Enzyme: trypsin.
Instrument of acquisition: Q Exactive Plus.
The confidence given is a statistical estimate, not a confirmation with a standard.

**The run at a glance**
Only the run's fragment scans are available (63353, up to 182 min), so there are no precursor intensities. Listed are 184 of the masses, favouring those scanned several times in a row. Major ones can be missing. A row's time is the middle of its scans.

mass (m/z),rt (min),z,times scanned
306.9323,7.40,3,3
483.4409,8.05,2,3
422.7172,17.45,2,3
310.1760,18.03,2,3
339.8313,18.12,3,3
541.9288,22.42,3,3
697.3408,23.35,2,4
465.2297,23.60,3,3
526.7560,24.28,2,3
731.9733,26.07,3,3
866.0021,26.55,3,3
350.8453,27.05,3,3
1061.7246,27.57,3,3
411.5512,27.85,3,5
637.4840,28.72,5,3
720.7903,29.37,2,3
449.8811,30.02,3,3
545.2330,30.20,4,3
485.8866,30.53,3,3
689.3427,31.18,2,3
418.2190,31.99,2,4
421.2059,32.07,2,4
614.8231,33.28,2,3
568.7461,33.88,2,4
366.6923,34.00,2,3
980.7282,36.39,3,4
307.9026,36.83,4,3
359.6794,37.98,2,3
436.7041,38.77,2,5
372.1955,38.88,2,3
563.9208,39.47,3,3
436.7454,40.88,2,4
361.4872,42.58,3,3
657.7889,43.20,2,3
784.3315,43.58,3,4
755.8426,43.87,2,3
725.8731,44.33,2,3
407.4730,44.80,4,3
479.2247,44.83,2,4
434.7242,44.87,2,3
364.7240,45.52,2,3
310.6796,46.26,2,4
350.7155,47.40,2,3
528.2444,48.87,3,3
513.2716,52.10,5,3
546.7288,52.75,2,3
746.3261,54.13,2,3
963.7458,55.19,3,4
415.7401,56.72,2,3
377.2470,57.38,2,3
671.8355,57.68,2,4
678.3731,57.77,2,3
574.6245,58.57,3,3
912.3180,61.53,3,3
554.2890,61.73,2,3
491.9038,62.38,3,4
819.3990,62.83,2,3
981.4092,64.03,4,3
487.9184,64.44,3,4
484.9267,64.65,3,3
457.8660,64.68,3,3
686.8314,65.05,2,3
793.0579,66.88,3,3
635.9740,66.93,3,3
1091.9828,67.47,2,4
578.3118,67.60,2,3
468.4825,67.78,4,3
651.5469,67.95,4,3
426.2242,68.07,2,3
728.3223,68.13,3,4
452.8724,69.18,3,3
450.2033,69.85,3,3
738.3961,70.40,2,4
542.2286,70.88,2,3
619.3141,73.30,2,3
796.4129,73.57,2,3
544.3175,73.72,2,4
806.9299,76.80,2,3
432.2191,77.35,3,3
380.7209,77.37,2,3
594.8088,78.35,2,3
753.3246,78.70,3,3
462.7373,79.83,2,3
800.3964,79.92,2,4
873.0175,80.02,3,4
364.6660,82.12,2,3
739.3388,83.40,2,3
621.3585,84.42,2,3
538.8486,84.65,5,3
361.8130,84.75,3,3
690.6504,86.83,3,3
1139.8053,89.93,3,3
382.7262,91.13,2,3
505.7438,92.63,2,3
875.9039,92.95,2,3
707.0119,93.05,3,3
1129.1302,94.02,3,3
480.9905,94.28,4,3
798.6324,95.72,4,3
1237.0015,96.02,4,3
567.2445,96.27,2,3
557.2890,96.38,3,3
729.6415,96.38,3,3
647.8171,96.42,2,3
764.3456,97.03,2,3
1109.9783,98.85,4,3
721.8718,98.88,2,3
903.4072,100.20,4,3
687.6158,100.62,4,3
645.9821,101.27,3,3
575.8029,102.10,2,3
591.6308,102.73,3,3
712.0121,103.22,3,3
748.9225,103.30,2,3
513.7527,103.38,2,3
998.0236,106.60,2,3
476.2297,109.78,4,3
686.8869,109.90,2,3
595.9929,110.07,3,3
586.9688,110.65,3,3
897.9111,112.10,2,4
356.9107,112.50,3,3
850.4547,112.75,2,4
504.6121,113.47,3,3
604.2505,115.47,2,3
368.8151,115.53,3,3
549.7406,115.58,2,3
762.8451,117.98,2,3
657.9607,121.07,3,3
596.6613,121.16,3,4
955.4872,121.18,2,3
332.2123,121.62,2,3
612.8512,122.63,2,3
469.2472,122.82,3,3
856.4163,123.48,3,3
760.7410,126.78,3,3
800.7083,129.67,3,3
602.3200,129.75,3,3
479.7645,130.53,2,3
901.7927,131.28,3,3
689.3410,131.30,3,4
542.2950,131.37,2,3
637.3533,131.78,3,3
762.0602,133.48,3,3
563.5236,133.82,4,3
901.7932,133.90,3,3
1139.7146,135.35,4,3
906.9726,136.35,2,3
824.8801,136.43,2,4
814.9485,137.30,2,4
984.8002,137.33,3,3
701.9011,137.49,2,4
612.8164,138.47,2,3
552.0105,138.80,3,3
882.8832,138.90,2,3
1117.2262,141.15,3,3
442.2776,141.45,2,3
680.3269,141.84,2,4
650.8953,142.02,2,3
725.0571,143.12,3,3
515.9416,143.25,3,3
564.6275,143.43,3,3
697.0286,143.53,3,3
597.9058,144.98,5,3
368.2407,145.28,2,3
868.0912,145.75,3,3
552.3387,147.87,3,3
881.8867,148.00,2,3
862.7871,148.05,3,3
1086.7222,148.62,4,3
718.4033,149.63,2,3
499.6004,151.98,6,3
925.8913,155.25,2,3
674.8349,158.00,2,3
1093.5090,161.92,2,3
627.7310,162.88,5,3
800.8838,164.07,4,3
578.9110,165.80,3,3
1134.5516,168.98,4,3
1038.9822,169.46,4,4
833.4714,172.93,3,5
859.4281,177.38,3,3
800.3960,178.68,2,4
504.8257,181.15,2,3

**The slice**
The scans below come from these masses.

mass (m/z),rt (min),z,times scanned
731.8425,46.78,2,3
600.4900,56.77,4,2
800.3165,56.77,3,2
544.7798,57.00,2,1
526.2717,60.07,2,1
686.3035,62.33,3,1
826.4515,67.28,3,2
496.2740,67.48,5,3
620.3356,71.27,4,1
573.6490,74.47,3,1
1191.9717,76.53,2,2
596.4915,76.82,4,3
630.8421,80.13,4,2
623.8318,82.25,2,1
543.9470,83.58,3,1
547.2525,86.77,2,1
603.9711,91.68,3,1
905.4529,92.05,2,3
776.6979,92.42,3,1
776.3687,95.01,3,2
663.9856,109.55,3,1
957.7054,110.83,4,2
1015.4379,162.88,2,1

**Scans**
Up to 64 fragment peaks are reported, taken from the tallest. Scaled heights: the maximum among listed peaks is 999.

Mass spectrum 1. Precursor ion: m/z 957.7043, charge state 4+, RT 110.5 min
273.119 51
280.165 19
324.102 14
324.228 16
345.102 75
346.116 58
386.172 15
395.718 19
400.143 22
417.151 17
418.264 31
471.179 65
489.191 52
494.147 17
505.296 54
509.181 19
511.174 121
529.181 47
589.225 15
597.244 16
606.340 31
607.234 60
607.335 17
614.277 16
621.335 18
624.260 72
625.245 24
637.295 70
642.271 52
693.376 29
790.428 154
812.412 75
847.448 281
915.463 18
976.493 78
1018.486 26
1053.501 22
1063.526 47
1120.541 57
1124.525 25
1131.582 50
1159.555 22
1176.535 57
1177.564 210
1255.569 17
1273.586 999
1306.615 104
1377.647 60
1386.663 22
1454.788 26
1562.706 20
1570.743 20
Assigned peaks:
- 418.264: y4
- 505.296: y5 +S
- 606.340: y6 +T
- 693.376: y7 +S
- 790.428: y8 +P
- 395.718: y8^2
- 847.448: y9 +G
- 976.493: y10 +E
- 1063.526: y11 +S
- 1120.541: y12 +G
- 1177.564: y13 +G
- 1306.615: y14 +E
- 1377.647: y15 +A
- 273.119: b4
- 489.191: b6 +SE
- 812.412: b9 +PLL
- 915.463: b18^2
- 1159.555: y13-H2O
- 471.179: b6-H2O
- 1124.525: b21-H2O^2
- 324.102: int(YC[+57.0215])
- 324.228: int(PLL)
- 346.116: int(C[+57.0215]GQ)
- 417.151: int(C[+57.0215]GQA)
- 509.181: int(YC[+57.0215]GQ)
Candidate: SGGASEPLLPHQPSLETQLYC[+57.0215]GQAEGGSEGPSTSGTLK
Conf.: probable, 90%

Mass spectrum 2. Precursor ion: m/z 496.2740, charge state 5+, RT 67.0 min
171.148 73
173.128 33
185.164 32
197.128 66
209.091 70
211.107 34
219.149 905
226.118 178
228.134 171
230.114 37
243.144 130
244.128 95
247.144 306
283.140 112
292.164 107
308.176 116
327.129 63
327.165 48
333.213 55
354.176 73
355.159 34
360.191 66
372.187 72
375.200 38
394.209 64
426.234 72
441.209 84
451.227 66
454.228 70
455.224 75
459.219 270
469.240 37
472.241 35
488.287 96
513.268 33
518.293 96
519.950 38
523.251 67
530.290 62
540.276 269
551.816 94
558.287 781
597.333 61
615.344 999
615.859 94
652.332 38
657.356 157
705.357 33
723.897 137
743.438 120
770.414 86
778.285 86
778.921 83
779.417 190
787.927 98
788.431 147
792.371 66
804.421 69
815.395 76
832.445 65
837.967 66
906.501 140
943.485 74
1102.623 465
Assigned peaks:
- 333.213: y3 +SVK
- 518.293: y5 +GQ
- 615.344: y6 +P
- 308.176: y6^2
- 743.438: y7 +K
- 906.501: y8 +Y
- 1102.623: y10 +PV
- 551.816: y10^2
- 615.859: y11^2 +K
- 723.897: y13^2 +TD
- 787.927: y14^2 +Q
- 788.431: y21^3
- 243.144: b2 +NK
- 372.187: b3 +E
- 459.219: b4 +S
- 230.114: b4^2
- 558.287: b5 +V
- 657.356: b6 +V
- 804.421: b7 +F
- 597.333: y6-H2O
- 778.921: y14-H2O^2
- 779.417: y14-NH3^2
- 226.118: b2-NH3
- 354.176: b3-H2O
- 355.159: b3-NH3
- 441.209: b4-H2O
- 540.276: b5-H2O
- 530.290: a5
- 197.128: int(PV)
- 219.149: int(VF-CO)
- 228.134: int(VQ)
- 244.128: int(DK)
- 247.144: int(VF)
- 283.140: int(PGQ)
- 292.164: int(YK)
- 360.191: int(PVY)
- 375.200: int(FVQ)
- 469.240: int(PGQSV)
- 488.287: int(KPVY)
Candidate: NKESVVFVQTDKPVYKPGQSVK
Conf.: secure, 99%

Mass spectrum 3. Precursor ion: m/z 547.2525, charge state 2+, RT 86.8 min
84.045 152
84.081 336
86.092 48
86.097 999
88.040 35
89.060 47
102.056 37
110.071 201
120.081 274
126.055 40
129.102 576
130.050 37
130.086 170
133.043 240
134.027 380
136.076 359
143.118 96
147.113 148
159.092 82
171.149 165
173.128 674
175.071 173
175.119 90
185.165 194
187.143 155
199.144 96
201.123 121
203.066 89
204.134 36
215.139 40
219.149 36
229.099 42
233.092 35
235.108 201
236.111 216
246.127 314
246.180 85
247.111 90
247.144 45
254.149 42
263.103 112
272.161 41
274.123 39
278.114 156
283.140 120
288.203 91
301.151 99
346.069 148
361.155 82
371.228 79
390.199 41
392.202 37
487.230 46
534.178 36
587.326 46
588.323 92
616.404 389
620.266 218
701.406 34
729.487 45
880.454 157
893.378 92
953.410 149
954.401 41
Assigned peaks: no ion series assigned
Candidate: unidentified

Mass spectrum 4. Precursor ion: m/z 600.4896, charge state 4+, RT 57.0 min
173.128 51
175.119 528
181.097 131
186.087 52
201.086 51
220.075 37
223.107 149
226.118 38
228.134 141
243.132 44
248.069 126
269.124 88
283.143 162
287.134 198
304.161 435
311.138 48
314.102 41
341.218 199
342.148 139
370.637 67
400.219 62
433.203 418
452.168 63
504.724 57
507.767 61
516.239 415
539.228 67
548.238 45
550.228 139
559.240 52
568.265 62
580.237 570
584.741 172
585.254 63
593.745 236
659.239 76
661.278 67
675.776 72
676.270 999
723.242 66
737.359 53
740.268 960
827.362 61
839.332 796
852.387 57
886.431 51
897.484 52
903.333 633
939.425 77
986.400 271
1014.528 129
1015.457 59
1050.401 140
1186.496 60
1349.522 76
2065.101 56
Assigned peaks:
- 175.119: y1 +R
- 304.161: y2 +E
- 433.203: y3 +E
- 580.237: y4 +M[+15.9949]
- 740.268: y5 +C[+57.0215]
- 370.637: y5^2
- 903.333: y6 +Y
- 452.168: y6^2
- 1050.401: y7 +F
- 737.359: b6
- 852.387: b7 +D
- 939.425: b8 +S
- 550.228: b9^2 +C[+57.0215]
- 1186.496: b10 +S
- 593.745: b10^2
- 1349.522: b11 +Y
- 287.134: y2-NH3
- 516.239: y4-CH4SO
- 676.270: y5-CH4SO
- 723.242: y5-NH3
- 839.332: y6-CH4SO
- 986.400: y7-CH4SO
- 584.741: b10-H2O^2
- 220.075: int(SC[+57.0215]-CO)
- 248.069: int(SC[+57.0215])
- 283.143: int(YF-CO)
- 311.138: int(YF)
Candidate: VNHKEEDSC[+57.0215]SYFYC[+57.0215]M[+15.9949]EER
Conf.: secure, 99%

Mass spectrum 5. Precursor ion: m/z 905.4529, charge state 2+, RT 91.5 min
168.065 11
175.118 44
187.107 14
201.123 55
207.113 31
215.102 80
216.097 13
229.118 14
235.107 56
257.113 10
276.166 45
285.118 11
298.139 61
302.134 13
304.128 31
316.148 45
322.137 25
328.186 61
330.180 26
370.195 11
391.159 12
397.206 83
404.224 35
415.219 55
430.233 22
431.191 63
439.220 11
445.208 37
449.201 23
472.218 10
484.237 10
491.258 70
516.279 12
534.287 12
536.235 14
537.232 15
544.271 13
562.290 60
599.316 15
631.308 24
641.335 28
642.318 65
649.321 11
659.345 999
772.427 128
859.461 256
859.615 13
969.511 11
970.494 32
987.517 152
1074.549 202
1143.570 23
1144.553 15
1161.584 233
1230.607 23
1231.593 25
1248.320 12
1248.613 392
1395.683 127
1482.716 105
Assigned peaks:
- 175.118: y1 +R
- 276.166: y2 +T
- 404.224: y3 +Q
- 491.258: y4 +S
- 659.345: y6 +PA
- 772.427: y7 +L
- 859.461: y8 +S
- 430.233: y8^2
- 987.517: y9 +Q
- 1074.549: y10 +S
- 1161.584: y11 +S
- 1395.683: y13 +FS
- 1482.716: y14 +S
- 215.102: b2 +VD
- 328.186: b3 +L
- 415.219: b4 +S
- 562.290: b5 +F
- 649.321: b6 +S
- 1248.613: b12
- 641.335: y6-H2O
- 642.318: y6-NH3
- 969.511: y9-H2O
- 970.494: y9-NH3
- 1143.570: y11-H2O
- 1144.553: y11-NH3
- 397.206: b4-H2O
- 544.271: b5-H2O
- 631.308: b6-H2O
- 1230.607: b12-H2O
- 1231.593: b12-NH3
- 187.107: a2
- 534.287: a5
- 201.123: int(LS)
- 207.113: int(SF-CO)
- 216.097: int(SQ)
- 229.118: int(DL)
- 235.107: int(SF)
- 298.139: int(DLS-H2O)
- 304.128: int(SFS-H2O)
- 316.148: int(DLS)
- 322.137: int(SFS)
Candidate: VDLSFSSSQSLPASQTR
Conf.: secure, 99%

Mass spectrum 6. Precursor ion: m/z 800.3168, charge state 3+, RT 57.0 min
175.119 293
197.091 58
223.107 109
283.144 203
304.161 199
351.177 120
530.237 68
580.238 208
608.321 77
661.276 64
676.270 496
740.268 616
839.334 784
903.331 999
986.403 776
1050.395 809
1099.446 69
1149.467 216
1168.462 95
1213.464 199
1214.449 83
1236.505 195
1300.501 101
Same neutral mass as scan 4, at another charge and at about the same time. The peaks in common include that scan's y1, y2, y4, y5, y6 and y7.
Assigned peaks:
- 175.119: y1 +R
- 304.161: y2 +E
- 580.238: y4 +M[+15.9949]E
- 740.268: y5 +C[+57.0215]
- 903.331: y6 +Y
- 1050.395: y7 +F
- 1213.464: y8 +Y
- 1300.501: y9 +S
- 351.177: b3 +VNH
- 608.321: b5 +KE
- 1099.446: b9
- 676.270: y5-CH4SO
- 839.334: y6-CH4SO
- 986.403: y7-CH4SO
- 1149.467: y8-CH4SO
- 1236.505: y9-CH4SO
- 197.091: b2-NH3
- 1168.462: b10-H2O
Candidate: VNHKEEDSC[+57.0215]SYFYC[+57.0215]M[+15.9949]EER
Conf.: secure, 99%

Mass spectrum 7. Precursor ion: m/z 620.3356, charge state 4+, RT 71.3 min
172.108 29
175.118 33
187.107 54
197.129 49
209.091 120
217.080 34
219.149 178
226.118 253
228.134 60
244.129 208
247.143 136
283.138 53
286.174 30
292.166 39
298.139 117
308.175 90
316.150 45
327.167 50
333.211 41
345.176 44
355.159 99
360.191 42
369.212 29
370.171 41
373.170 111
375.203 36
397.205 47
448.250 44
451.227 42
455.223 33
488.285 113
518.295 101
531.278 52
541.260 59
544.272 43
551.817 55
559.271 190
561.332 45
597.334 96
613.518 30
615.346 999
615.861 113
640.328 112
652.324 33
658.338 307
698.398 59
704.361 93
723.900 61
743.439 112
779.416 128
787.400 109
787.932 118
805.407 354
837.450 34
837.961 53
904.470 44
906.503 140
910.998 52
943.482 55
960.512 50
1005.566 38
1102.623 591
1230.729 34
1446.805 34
Compared with scan 2, the neutral mass is about 0.98 Da heavier. Shared peaks include that scan's y6^2, y7, y8, y10, y10^2, y11^2, y13^2 and y14^2. Shifted by that mass: scan 2's b2 to 244.129, b3 to 373.170, b5 to 559.271, b6 to 658.338, b7 to 805.407.
Assigned peaks:
- 333.211: y3 +SVK
- 518.295: y5 +GQ
- 615.346: y6 +P
- 308.175: y6^2
- 743.439: y7 +K
- 906.503: y8 +Y
- 1005.566: y9 +V
- 1102.623: y10 +P
- 551.817: y10^2
- 1230.729: y11 +K
- 615.861: y11^2
- 1446.805: y13 +TD
- 723.900: y13^2
- 787.932: y14^2 +Q
- 837.450: y15^2 +V
- 910.998: y16^2 +F
- 244.129: b2 +N[+0.9840]K
- 373.170: b3 +E
- 559.271: b5 +SV
- 658.338: b6 +V
- 805.407: b7 +F
- 904.470: b8 +V
- 597.334: y6-H2O
- 779.416: y14-NH3^2
- 226.118: b2-H2O
- 355.159: b3-H2O
- 541.260: b5-H2O
- 640.328: b6-H2O
- 787.400: b7-H2O
- 345.176: a3
- 531.278: a5
- 187.107: int(SV)
- 197.129: int(PV)
- 217.080: int(ES)
- 219.149: int(VF-CO)
- 228.134: int(VQ)
- 247.143: int(VF)
- 283.138: int(PGQ)
- 286.174: int(SVV)
- 292.166: int(YK)
- 298.139: int(ESV-H2O)
- 316.150: int(ESV)
- 360.191: int(PVY)
- 370.171: int(PGQS)
- 375.203: int(FVQ)
- 488.285: int(KPVY)
Candidate: N[+0.9840]KESVVFVQTDKPVYKPGQSVK
Conf.: secure, 99%

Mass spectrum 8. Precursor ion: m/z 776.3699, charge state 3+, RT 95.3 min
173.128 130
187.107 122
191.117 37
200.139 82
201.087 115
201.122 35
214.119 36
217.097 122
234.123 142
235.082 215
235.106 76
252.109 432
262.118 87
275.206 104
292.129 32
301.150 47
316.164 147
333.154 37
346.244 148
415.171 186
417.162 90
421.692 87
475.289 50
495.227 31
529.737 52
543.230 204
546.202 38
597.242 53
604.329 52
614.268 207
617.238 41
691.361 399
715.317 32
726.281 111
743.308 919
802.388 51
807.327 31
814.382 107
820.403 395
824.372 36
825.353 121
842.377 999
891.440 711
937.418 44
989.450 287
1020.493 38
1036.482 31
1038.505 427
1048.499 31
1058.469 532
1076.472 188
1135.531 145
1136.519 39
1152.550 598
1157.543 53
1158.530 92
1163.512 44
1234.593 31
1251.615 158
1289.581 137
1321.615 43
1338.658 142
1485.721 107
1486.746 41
Assigned peaks:
- 275.206: y2 +KK
- 346.244: y3 +A
- 475.289: y4 +E
- 604.329: y5 +E
- 691.361: y6 +S
- 820.403: y7 +E
- 891.440: y8 +A
- 1038.505: y9 +F
- 1152.550: y10 +N
- 1251.615: y11 +V
- 1338.658: y12 +S
- 1485.721: y13 +F
- 252.109: b2 +NH
- 415.171: b3 +Y
- 543.230: b4 +Q
- 614.268: b5 +A
- 743.308: b6 +E
- 842.377: b7 +V
- 421.692: b7^2
- 989.450: b8 +F
- 495.227: b8^2
- 1076.472: b9 +S
- 1289.581: b11 +VN
- 802.388: y7-H2O
- 1020.493: y9-H2O
- 1135.531: y10-NH3
- 1234.593: y11-NH3
- 1321.615: y12-NH3
- 235.082: b2-NH3
- 597.242: b5-NH3
- 726.281: b6-NH3
- 824.372: b7-H2O
- 825.353: b7-NH3
- 1058.469: b9-H2O
- 529.737: b9-H2O^2
- 1157.543: b10-H2O
- 715.317: a6
- 814.382: a7
- 187.107: int(SV)
- 200.139: int(AK)
- 201.087: int(AE)
- 214.119: int(VN)
- 217.097: int(FS-H2O)
- 234.123: int(NF-CO)
- 235.106: int(FS)
- 262.118: int(NF)
- 292.129: int(YQ)
- 301.150: int(SVN)
- 333.154: int(NFA)
- 417.162: int(AESE)
Candidate: NHYQAEVFSVNFAESEEAKK
Conf.: secure, 98%

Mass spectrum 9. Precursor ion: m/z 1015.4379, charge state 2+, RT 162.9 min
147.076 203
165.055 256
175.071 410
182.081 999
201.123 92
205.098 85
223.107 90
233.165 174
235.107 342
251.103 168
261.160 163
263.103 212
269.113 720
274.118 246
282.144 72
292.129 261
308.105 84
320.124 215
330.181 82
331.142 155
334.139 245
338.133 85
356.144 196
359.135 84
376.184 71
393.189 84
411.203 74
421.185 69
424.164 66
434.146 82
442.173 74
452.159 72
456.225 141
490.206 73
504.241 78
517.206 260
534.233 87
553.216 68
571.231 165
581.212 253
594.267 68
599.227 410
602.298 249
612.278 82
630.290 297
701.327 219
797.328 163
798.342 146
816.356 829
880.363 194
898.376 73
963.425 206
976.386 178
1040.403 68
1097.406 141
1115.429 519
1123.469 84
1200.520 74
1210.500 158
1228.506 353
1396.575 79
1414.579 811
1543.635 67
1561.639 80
Assigned peaks:
- 182.081: y1 +Y
- 269.113: y2 +S
- 356.144: y3 +S
- 205.098: b2 +FG
- 292.129: b3 +S
- 599.227: b5 +FC[+57.0215]
- 797.328: b7 +PT
- 898.376: b8 +T
- 1115.429: b10 +C[+57.0215]G
- 1228.506: b11 +I
- 1414.579: b13 +AD
- 1561.639: b14 +F
- 251.103: y2-H2O
- 338.133: y3-H2O
- 274.118: b3-H2O
- 421.185: b4-H2O
- 581.212: b5-H2O
- 880.363: b8-H2O
- 1040.403: b9-H2O
- 1210.500: b11-H2O
- 1396.575: b13-H2O
- 1543.635: b14-H2O
- 571.231: a5
- 1200.520: a11
- 147.076: int(SS-CO)
- 175.071: int(SS)
- 201.123: int(LS)
- 233.165: int(FL-CO)
- 235.107: int(SF)
- 261.160: int(FL)
- 263.103: int(DF)
- 308.105: int(FC[+57.0215])
- 331.142: int(C[+57.0215]GI)
- 334.139: int(ADF)
- 359.135: int(C[+57.0215]PT)
- 376.184: int(DFL)
- 452.159: int(GSFC[+57.0215])
- 517.206: int(PTTC[+57.0215]G)
- 630.290: int(PTTC[+57.0215]GI)
Candidate: FGSFC[+57.0215]PTTC[+57.0215]GIADFLSSY
Conf.: secure, 99%

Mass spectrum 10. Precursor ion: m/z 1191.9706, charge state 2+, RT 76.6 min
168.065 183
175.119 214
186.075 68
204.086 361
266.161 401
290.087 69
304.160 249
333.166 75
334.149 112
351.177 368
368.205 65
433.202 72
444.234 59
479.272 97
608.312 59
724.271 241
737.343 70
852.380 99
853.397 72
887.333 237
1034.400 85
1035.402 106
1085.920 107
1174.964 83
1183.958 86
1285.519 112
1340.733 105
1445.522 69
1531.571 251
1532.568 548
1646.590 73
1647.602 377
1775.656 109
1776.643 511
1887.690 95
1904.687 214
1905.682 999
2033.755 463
Relative to scan 6, this peptide measures about 16.00 Da lighter. Shared peaks include scan 6's b3, b5, y1 and y2. Shifted by that mass: scan 6's y5 to 724.271, y6 to 887.333, y7 to 1034.400.
Assigned peaks:
- 175.119: y1 +R
- 304.160: y2 +E
- 433.202: y3 +E
- 724.271: y5 +C[+57.0215]M
- 887.333: y6 +Y
- 1034.400: y7 +F
- 1531.571: y11
- 1646.590: y12 +D
- 1775.656: y13 +E
- 1904.687: y14 +E
- 351.177: b3 +VNH
- 479.272: b4 +K
- 608.312: b5 +E
- 737.343: b6 +E
- 852.380: b7 +D
- 333.166: b3-H2O
- 334.149: b3-NH3
- 1035.402: y7 M+1
Candidate: VNHKEEDSC[+57.0215]SYFYC[+57.0215]MEER
Conf.: secure, 99%

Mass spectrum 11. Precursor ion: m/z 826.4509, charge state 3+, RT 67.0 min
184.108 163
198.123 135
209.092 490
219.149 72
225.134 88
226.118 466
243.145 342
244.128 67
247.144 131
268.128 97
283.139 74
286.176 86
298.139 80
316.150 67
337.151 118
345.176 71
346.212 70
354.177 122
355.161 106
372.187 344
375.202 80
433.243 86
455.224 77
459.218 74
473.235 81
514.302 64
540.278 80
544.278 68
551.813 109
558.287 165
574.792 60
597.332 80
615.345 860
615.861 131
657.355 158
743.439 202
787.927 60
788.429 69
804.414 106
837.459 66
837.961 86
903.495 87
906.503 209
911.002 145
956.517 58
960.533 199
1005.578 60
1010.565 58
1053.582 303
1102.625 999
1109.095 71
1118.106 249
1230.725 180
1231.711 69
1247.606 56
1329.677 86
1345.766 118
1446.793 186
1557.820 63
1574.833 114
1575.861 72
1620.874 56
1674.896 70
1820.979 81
Same neutral mass as scan 2, in a different charge state and at about the same time. The peaks in common include scan 2's b7, y6, y7, y8, y10, y10^2, y11^2 and y14^2.
Assigned peaks:
- 615.345: y6
- 743.439: y7 +K
- 906.503: y8 +Y
- 1005.578: y9 +V
- 1102.625: y10 +P
- 551.813: y10^2
- 1230.725: y11 +K
- 615.861: y11^2
- 1345.766: y12 +D
- 1446.793: y13 +T
- 1574.833: y14 +Q
- 787.927: y14^2
- 837.459: y15^2 +V
- 1820.979: y16 +F
- 911.002: y16^2
- 960.533: y17^2 +V
- 1053.582: y19^2 +SV
- 1118.106: y20^2 +E
- 243.145: b2 +NK
- 372.187: b3 +E
- 459.218: b4 +S
- 558.287: b5 +V
- 657.355: b6 +V
- 804.414: b7 +F
- 903.495: b8 +V
- 1247.606: b11 +QTD
- 597.332: y6-H2O
- 1557.820: y14-NH3
- 1109.095: y20-H2O^2
- 225.134: b2-H2O
- 226.118: b2-NH3
- 354.177: b3-H2O
- 355.161: b3-NH3
- 540.278: b5-H2O
- 219.149: int(VF-CO)
- 244.128: int(DK)
- 247.144: int(VF)
- 283.139: int(PGQ)
- 286.176: int(SVV)
- 298.139: int(ESV-H2O)
- 316.150: int(ESV)
- 345.176: int(KES)
- 346.212: int(VVF)
- 375.202: int(FVQ)
- 433.243: int(SVVF)
- 473.235: int(QTDK)
- 788.429: y14^2 M+1
- 837.961: y15^2 M+1
Candidate: NKESVVFVQTDKPVYKPGQSVK
Conf.: secure, 99%

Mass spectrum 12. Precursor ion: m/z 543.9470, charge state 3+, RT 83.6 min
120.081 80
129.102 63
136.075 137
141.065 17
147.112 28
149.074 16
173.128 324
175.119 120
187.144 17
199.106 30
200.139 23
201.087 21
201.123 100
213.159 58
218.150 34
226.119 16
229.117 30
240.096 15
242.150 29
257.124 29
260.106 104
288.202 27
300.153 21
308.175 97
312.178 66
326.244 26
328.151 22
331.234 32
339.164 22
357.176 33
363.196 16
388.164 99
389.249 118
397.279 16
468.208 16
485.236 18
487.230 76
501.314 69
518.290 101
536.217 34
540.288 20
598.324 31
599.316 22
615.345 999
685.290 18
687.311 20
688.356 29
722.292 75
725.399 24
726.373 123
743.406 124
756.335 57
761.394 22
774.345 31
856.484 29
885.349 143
Assigned peaks:
- 175.119: y1 +R
- 288.202: y2 +L
- 389.249: y3 +T
- 518.290: y4 +E
- 615.345: y5 +P
- 308.175: y5^2
- 743.406: y6 +Q
- 856.484: y7 +L
- 260.106: b2 +MQ
- 388.164: b3 +Q
- 487.230: b4 +V
- 687.311: b6 +EA
- 774.345: b7 +S
- 598.324: y5-NH3
- 725.399: y6-H2O
- 726.373: y6-NH3
- 363.196: y6-H2O^2
- 756.335: b7-H2O
- 173.128: int(SL-CO)
- 201.087: int(EA)
- 201.123: int(SL)
- 226.119: int(QP)
- 229.117: int(VE)
- 242.150: int(LQ)
- 257.124: int(QQ)
- 300.153: int(VEA)
- 328.151: int(PET)
- 339.164: int(QVE-H2O)
- 357.176: int(QVE)
- 485.236: int(QQVE)
Candidate: MQQVEASLQPETLR
Conf.: secure, 99%

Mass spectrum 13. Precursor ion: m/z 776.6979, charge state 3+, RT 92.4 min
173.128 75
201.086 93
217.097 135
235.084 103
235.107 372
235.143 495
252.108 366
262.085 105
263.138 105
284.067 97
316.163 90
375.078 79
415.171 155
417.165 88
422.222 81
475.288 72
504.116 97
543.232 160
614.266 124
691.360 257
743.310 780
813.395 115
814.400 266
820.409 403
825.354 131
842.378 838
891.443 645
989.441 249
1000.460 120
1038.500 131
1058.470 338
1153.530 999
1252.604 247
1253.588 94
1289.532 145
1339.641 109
Compared with scan 8, the neutral mass is about 0.98 Da heavier. Shared peaks include scan 8's b6, b7, b8, y4, y6, y7, y8 and y9. Moved by the same mass: that scan's y10 to 1153.530, y11 to 1252.604, y12 to 1339.641.
Assigned peaks:
- 475.288: y4
- 691.360: y6 +SE
- 820.409: y7 +E
- 891.443: y8 +A
- 1038.500: y9 +F
- 1153.530: y10 +N[+0.9840]
- 1252.604: y11 +V
- 1339.641: y12 +S
- 252.108: b2 +NH
- 415.171: b3 +Y
- 543.232: b4 +Q
- 614.266: b5 +A
- 743.310: b6 +E
- 842.378: b7 +V
- 989.441: b8 +F
- 235.084: b2-NH3
- 825.354: b7-NH3
- 1058.470: b9-H2O
- 201.086: int(AE)
- 217.097: int(FS-H2O)
- 235.107: int(FS)
Candidate: NHYQAEVFSVN[+0.9840]FAESEEAKK
Conf.: secure, 99%

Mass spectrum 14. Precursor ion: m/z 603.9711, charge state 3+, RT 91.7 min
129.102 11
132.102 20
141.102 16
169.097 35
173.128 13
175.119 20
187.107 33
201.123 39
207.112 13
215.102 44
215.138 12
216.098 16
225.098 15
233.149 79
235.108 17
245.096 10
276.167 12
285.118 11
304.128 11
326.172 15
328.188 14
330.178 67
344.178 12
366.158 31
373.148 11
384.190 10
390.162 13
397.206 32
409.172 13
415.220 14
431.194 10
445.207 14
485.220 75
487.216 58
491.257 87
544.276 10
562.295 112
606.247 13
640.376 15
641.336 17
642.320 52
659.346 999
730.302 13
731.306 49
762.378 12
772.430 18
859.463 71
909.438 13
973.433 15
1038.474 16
The same neutral mass as scan 5, at another charge and at about the same time. Recurring here: that scan's b4, b5, y1, y2, y4, y6, y7 and y8.
Assigned peaks:
- 175.119: y1 +R
- 276.167: y2 +T
- 491.257: y4 +SQ
- 659.346: y6 +PA
- 330.178: y6^2
- 772.430: y7 +L
- 859.463: y8 +S
- 215.102: b2 +VD
- 328.188: b3 +L
- 415.220: b4 +S
- 562.295: b5 +F
- 1038.474: b10
- 641.336: y6-H2O
- 642.320: y6-NH3
- 397.206: b4-H2O
- 544.276: b5-H2O
- 187.107: a2
- 141.102: int(PA-CO)
- 169.097: int(PA)
- 173.128: int(LS-CO)
- 201.123: int(LS)
- 207.112: int(SF-CO)
- 216.098: int(SQ)
- 235.108: int(SF)
- 384.190: int(PASQ)
- 390.162: int(SSSQ)
- 409.172: int(SFSS)
Candidate: VDLSFSSSQSLPASQTR
Conf.: secure, 99%

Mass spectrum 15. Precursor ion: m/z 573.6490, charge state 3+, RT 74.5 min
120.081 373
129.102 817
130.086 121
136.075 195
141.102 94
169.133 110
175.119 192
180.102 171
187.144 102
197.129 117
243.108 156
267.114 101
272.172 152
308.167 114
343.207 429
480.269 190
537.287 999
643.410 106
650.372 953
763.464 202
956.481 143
Assigned peaks:
- 175.119: y1 +R
- 272.172: y2 +P
- 343.207: y3 +A
- 480.269: y4 +H
- 537.287: y5 +G
- 650.372: y6 +L
- 763.464: y7 +I
- 956.481: b8
- 243.108: int(NQ)
Candidate: KNQTLQNEILGHAPR
Conf.: secure, 99%

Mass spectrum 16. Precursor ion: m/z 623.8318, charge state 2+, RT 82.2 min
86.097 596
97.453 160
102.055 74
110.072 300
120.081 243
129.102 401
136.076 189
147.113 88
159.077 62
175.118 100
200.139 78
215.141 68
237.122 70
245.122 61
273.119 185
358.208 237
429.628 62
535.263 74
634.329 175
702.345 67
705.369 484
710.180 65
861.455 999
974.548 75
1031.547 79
Assigned peaks:
- 175.118: y1 +R
- 535.263: y4 +SC[+57.0215]I
- 634.329: y5 +V
- 705.369: y6 +A
- 861.455: y8 +GV
- 974.548: y9 +I
- 1031.547: y10 +G
- 159.077: b2 +SA
- 273.119: b4 +GG
- 245.122: a4
- 86.097: imm. L/I
Candidate: SAGGIGVAVSC[+57.0215]IR
Conf.: secure, 99%

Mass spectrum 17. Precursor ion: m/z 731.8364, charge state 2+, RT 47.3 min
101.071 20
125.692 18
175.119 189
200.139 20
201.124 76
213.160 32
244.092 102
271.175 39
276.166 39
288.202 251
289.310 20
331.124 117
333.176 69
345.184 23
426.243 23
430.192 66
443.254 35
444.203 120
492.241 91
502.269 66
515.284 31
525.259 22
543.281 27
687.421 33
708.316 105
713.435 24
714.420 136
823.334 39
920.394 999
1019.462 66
Assigned peaks:
- 175.119: y1 +R
- 276.166: y2 +T
- 492.241: y4 +SE
- 708.316: y6 +TD
- 823.334: y7 +D
- 920.394: y8 +P
- 1019.462: y9 +V
- 201.124: b2 +LS
- 444.203: b4 +DQ
- 543.281: b5 +V
- 525.259: b5-H2O
- 515.284: a5
- 244.092: int(DQ)
- 331.124: int(SDQ)
- 430.192: int(SDQV)
- 101.071: imm. Q
Candidate: LSDQVPDTDSETR
Conf.: secure, 99%

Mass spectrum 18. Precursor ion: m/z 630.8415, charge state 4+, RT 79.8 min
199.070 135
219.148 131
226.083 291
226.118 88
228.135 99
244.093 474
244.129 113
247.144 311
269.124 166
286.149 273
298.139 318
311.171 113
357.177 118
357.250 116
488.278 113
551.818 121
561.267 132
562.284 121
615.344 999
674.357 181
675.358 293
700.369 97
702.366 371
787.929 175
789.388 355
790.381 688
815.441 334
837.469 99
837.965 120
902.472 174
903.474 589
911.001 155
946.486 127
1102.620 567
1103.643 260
Assigned peaks:
- 615.344: y6
- 1102.620: y10
- 551.818: y10^2
- 787.929: y14^2
- 837.469: y15^2 +V
- 911.001: y16^2 +F
- 286.149: b2 +[+43.0058]-NK
- 700.369: b6
- 946.486: b8 +FV
- 902.472: y16-NH3^2
- 269.124: b2-NH3
- 837.965: y15^2 M+1
Candidate: [+43.0058]-NKESVVFVQTDKPVYKPGQSVK
Conf.: outside chance, 25%

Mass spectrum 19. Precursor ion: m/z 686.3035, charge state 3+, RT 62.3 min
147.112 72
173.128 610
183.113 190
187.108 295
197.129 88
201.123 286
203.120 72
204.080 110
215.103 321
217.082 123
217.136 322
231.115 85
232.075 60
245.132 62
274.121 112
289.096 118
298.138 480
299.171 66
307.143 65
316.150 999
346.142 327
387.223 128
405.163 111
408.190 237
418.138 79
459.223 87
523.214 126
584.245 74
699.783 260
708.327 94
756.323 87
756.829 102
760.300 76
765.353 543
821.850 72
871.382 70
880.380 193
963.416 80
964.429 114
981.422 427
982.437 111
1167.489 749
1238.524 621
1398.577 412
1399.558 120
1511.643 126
Assigned peaks:
- 147.112: y1 +K
- 307.143: y2 +C[+57.0215]
- 408.190: y3 +T
- 523.214: y4 +D
- 708.327: y6 +GK
- 765.353: y7 +G
- 880.380: y8 +D
- 981.422: y9 +T
- 1167.489: y11 +GE
- 584.245: y11^2
- 1238.524: y12 +A
- 699.783: y13^2 +C[+57.0215]
- 1511.643: y14 +L
- 756.323: y14^2
- 821.850: y15^2 +M
- 871.382: y16^2 +V
- 201.123: b2 +VT
- 316.150: b3 +D
- 963.416: y9-H2O
- 183.113: b2-H2O
- 298.138: b3-H2O
- 173.128: a2
- 187.108: int(DV-CO)
- 203.120: int(VM-CO)
- 204.080: int(C[+57.0215]A-CO)
- 215.103: int(DV)
- 217.082: int(TD)
- 217.136: int(ML-CO)
- 231.115: int(VM)
- 232.075: int(C[+57.0215]A)
- 245.132: int(ML)
- 274.121: int(LC[+57.0215])
- 289.096: int(C[+57.0215]AG)
- 346.142: int(DVM)
- 405.163: int(MLC[+57.0215])
- 418.138: int(C[+57.0215]AGE)
- 459.223: int(DVML)
- 756.829: y14^2 M+1
Candidate: VTDVMLC[+57.0215]AGETDGGKDTC[+57.0215]K
Conf.: secure, 99%

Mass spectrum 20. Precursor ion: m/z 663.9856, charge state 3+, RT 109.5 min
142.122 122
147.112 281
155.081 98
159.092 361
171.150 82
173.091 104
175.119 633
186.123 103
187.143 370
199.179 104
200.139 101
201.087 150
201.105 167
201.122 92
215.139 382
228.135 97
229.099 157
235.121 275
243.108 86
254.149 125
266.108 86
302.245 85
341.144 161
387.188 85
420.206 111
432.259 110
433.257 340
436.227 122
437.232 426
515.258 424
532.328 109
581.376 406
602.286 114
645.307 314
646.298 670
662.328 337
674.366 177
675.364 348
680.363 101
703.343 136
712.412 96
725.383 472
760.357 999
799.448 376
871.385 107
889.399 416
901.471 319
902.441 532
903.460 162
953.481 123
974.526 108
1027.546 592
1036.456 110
Assigned peaks:
- 175.119: y1 +R
- 515.258: y4 +PNE
- 602.286: y5 +S
- 703.343: y6 +T
- 760.357: y7 +G
- 889.399: y8 +E
- 215.139: b2 +IT
- 725.383: b8
- 953.481: b10 +PM
- 871.385: y8-H2O
- 254.149: b3-H2O
- 187.143: a2
- 341.144: int(PNE)
- 387.188: int(TGLD)
Candidate: ITGLDPAGPMFEGTSPNER as its M+1 isotope
Conf.: secure, 99%

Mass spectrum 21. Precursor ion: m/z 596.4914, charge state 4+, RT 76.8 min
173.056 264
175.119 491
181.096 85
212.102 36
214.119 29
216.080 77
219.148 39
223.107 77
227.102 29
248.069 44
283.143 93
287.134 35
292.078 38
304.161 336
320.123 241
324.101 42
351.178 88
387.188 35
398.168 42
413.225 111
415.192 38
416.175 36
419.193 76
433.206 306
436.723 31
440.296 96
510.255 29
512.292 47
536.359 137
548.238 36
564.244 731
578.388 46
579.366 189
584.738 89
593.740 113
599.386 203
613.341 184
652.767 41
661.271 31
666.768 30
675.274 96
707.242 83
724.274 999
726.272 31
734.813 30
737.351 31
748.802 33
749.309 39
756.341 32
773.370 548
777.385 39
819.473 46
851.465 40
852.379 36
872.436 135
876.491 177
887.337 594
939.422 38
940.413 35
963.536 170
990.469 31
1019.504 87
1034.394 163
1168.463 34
Same neutral mass as scan 10, at another charge and at about the same time. The peaks in common include scan 10's b6, b7, y1, y2, y3, y5, y6 and y7.
Assigned peaks:
- 175.119: y1 +R
- 304.161: y2 +E
- 433.206: y3 +E
- 564.244: y4 +M
- 724.274: y5 +C[+57.0215]
- 887.337: y6 +Y
- 1034.394: y7 +F
- 214.119: b2 +VN
- 351.178: b3 +H
- 737.351: b6 +KEE
- 852.379: b7 +D
- 939.422: b8 +S
- 593.740: b10^2 +C[+57.0215]S
- 675.274: b11^2 +Y
- 748.802: b12^2 +F
- 287.134: y2-NH3
- 415.192: y3-H2O
- 416.175: y3-NH3
- 707.242: y5-NH3
- 1168.463: b10-H2O
- 584.738: b10-H2O^2
- 666.768: b11-NH3^2
- 248.069: int(SC[+57.0215])
- 292.078: int(C[+57.0215]M)
- 324.101: int(YC[+57.0215])
- 387.188: int(KEE)
- 398.168: int(SYF)
- 749.309: b12^2 M+1
Candidate: VNHKEEDSC[+57.0215]SYFYC[+57.0215]MEER
Conf.: secure, 99%

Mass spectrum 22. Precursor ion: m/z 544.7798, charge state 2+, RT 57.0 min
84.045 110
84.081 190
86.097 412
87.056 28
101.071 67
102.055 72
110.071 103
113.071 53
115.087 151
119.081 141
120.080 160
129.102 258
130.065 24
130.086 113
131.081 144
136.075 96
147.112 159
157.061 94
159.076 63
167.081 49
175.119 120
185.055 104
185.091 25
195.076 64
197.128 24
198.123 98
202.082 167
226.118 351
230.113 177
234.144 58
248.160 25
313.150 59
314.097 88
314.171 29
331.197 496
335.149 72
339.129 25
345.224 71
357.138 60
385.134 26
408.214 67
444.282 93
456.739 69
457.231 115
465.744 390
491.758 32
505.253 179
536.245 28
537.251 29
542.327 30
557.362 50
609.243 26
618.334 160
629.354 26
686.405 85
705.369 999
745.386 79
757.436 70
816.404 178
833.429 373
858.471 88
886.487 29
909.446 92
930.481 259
Assigned peaks:
- 175.119: y1 +R
- 345.224: y3 +GL
- 505.253: y4 +C[+57.0215]
- 618.334: y5 +L
- 705.369: y6 +S
- 833.429: y7 +Q
- 930.481: y8 +P
- 465.744: y8^2
- 159.076: b2 +AS
- 816.404: y7-NH3
- 408.214: y7-H2O^2
- 456.739: y8-H2O^2
- 457.231: y8-NH3^2
- 131.081: a2
- 167.081: int(SP-H2O)
- 185.091: int(SP)
- 198.123: int(PQ-CO)
- 226.118: int(PQ)
- 313.150: int(SPQ)
- 84.045: imm. Q-NH3
- 86.097: imm. L/I
- 101.071: imm. Q
Candidate: ASPQSLC[+57.0215]GLR
Conf.: secure, 99%

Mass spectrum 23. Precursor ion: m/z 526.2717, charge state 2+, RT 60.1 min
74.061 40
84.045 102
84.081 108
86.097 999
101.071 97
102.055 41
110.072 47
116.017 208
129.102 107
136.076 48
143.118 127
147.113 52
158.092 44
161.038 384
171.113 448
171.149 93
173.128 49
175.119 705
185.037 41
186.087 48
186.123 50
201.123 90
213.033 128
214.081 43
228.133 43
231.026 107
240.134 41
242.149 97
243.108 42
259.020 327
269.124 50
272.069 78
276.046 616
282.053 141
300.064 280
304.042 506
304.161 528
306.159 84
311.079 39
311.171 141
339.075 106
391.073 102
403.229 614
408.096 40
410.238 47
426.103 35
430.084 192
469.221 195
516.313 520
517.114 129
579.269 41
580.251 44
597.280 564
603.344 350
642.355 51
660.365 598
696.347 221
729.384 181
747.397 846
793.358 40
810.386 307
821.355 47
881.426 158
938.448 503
Assigned peaks:
- 175.119: y1 +R
- 306.159: y2 +M
- 469.221: y3 +Y
- 597.280: y4 +Q
- 696.347: y5 +V
- 810.386: y6 +N
- 881.426: y7 +A
- 938.448: y8 +G
- 171.113: b2 +LG
- 242.149: b3 +A
- 158.092: y1-NH3
- 579.269: y4-H2O
- 580.251: y4-NH3
- 793.358: y6-NH3
- 143.118: a2
- 243.108: int(GAN)
- 84.045: imm. Q-NH3
- 86.097: imm. L/I
- 101.071: imm. Q
- 136.076: imm. Y
Candidate: LGANVQYMR
Conf.: secure, 99%

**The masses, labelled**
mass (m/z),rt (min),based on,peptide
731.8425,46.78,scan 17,LSDQVPDTDSETR
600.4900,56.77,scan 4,VNHKEEDSC[+57.0215]SYFYC[+57.0215]M[+15.9949]EER
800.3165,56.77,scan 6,VNHKEEDSC[+57.0215]SYFYC[+57.0215]M[+15.9949]EER
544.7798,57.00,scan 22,ASPQSLC[+57.0215]GLR
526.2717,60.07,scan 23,LGANVQYMR
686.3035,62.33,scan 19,VTDVMLC[+57.0215]AGETDGGKDTC[+57.0215]K
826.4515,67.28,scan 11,NKESVVFVQTDKPVYKPGQSVK
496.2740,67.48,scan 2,NKESVVFVQTDKPVYKPGQSVK
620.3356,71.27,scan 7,N[+0.9840]KESVVFVQTDKPVYKPGQSVK
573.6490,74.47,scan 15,KNQTLQNEILGHAPR
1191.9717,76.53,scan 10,VNHKEEDSC[+57.0215]SYFYC[+57.0215]MEER
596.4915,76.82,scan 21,VNHKEEDSC[+57.0215]SYFYC[+57.0215]MEER
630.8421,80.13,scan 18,[+43.0058]-NKESVVFVQTDKPVYKPGQSVK (only a guess)
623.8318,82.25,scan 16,SAGGIGVAVSC[+57.0215]IR
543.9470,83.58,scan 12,MQQVEASLQPETLR
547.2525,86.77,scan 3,no label
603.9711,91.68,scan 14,VDLSFSSSQSLPASQTR
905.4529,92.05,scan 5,VDLSFSSSQSLPASQTR
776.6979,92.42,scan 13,NHYQAEVFSVN[+0.9840]FAESEEAKK
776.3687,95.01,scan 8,NHYQAEVFSVNFAESEEAKK
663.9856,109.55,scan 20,ITGLDPAGPMFEGTSPNER as its M+1 isotope
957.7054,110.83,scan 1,SGGASEPLLPHQPSLETQLYC[+57.0215]GQAEGGSEGPSTSGTLK
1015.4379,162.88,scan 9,FGSFC[+57.0215]PTTC[+57.0215]GIADFLSSY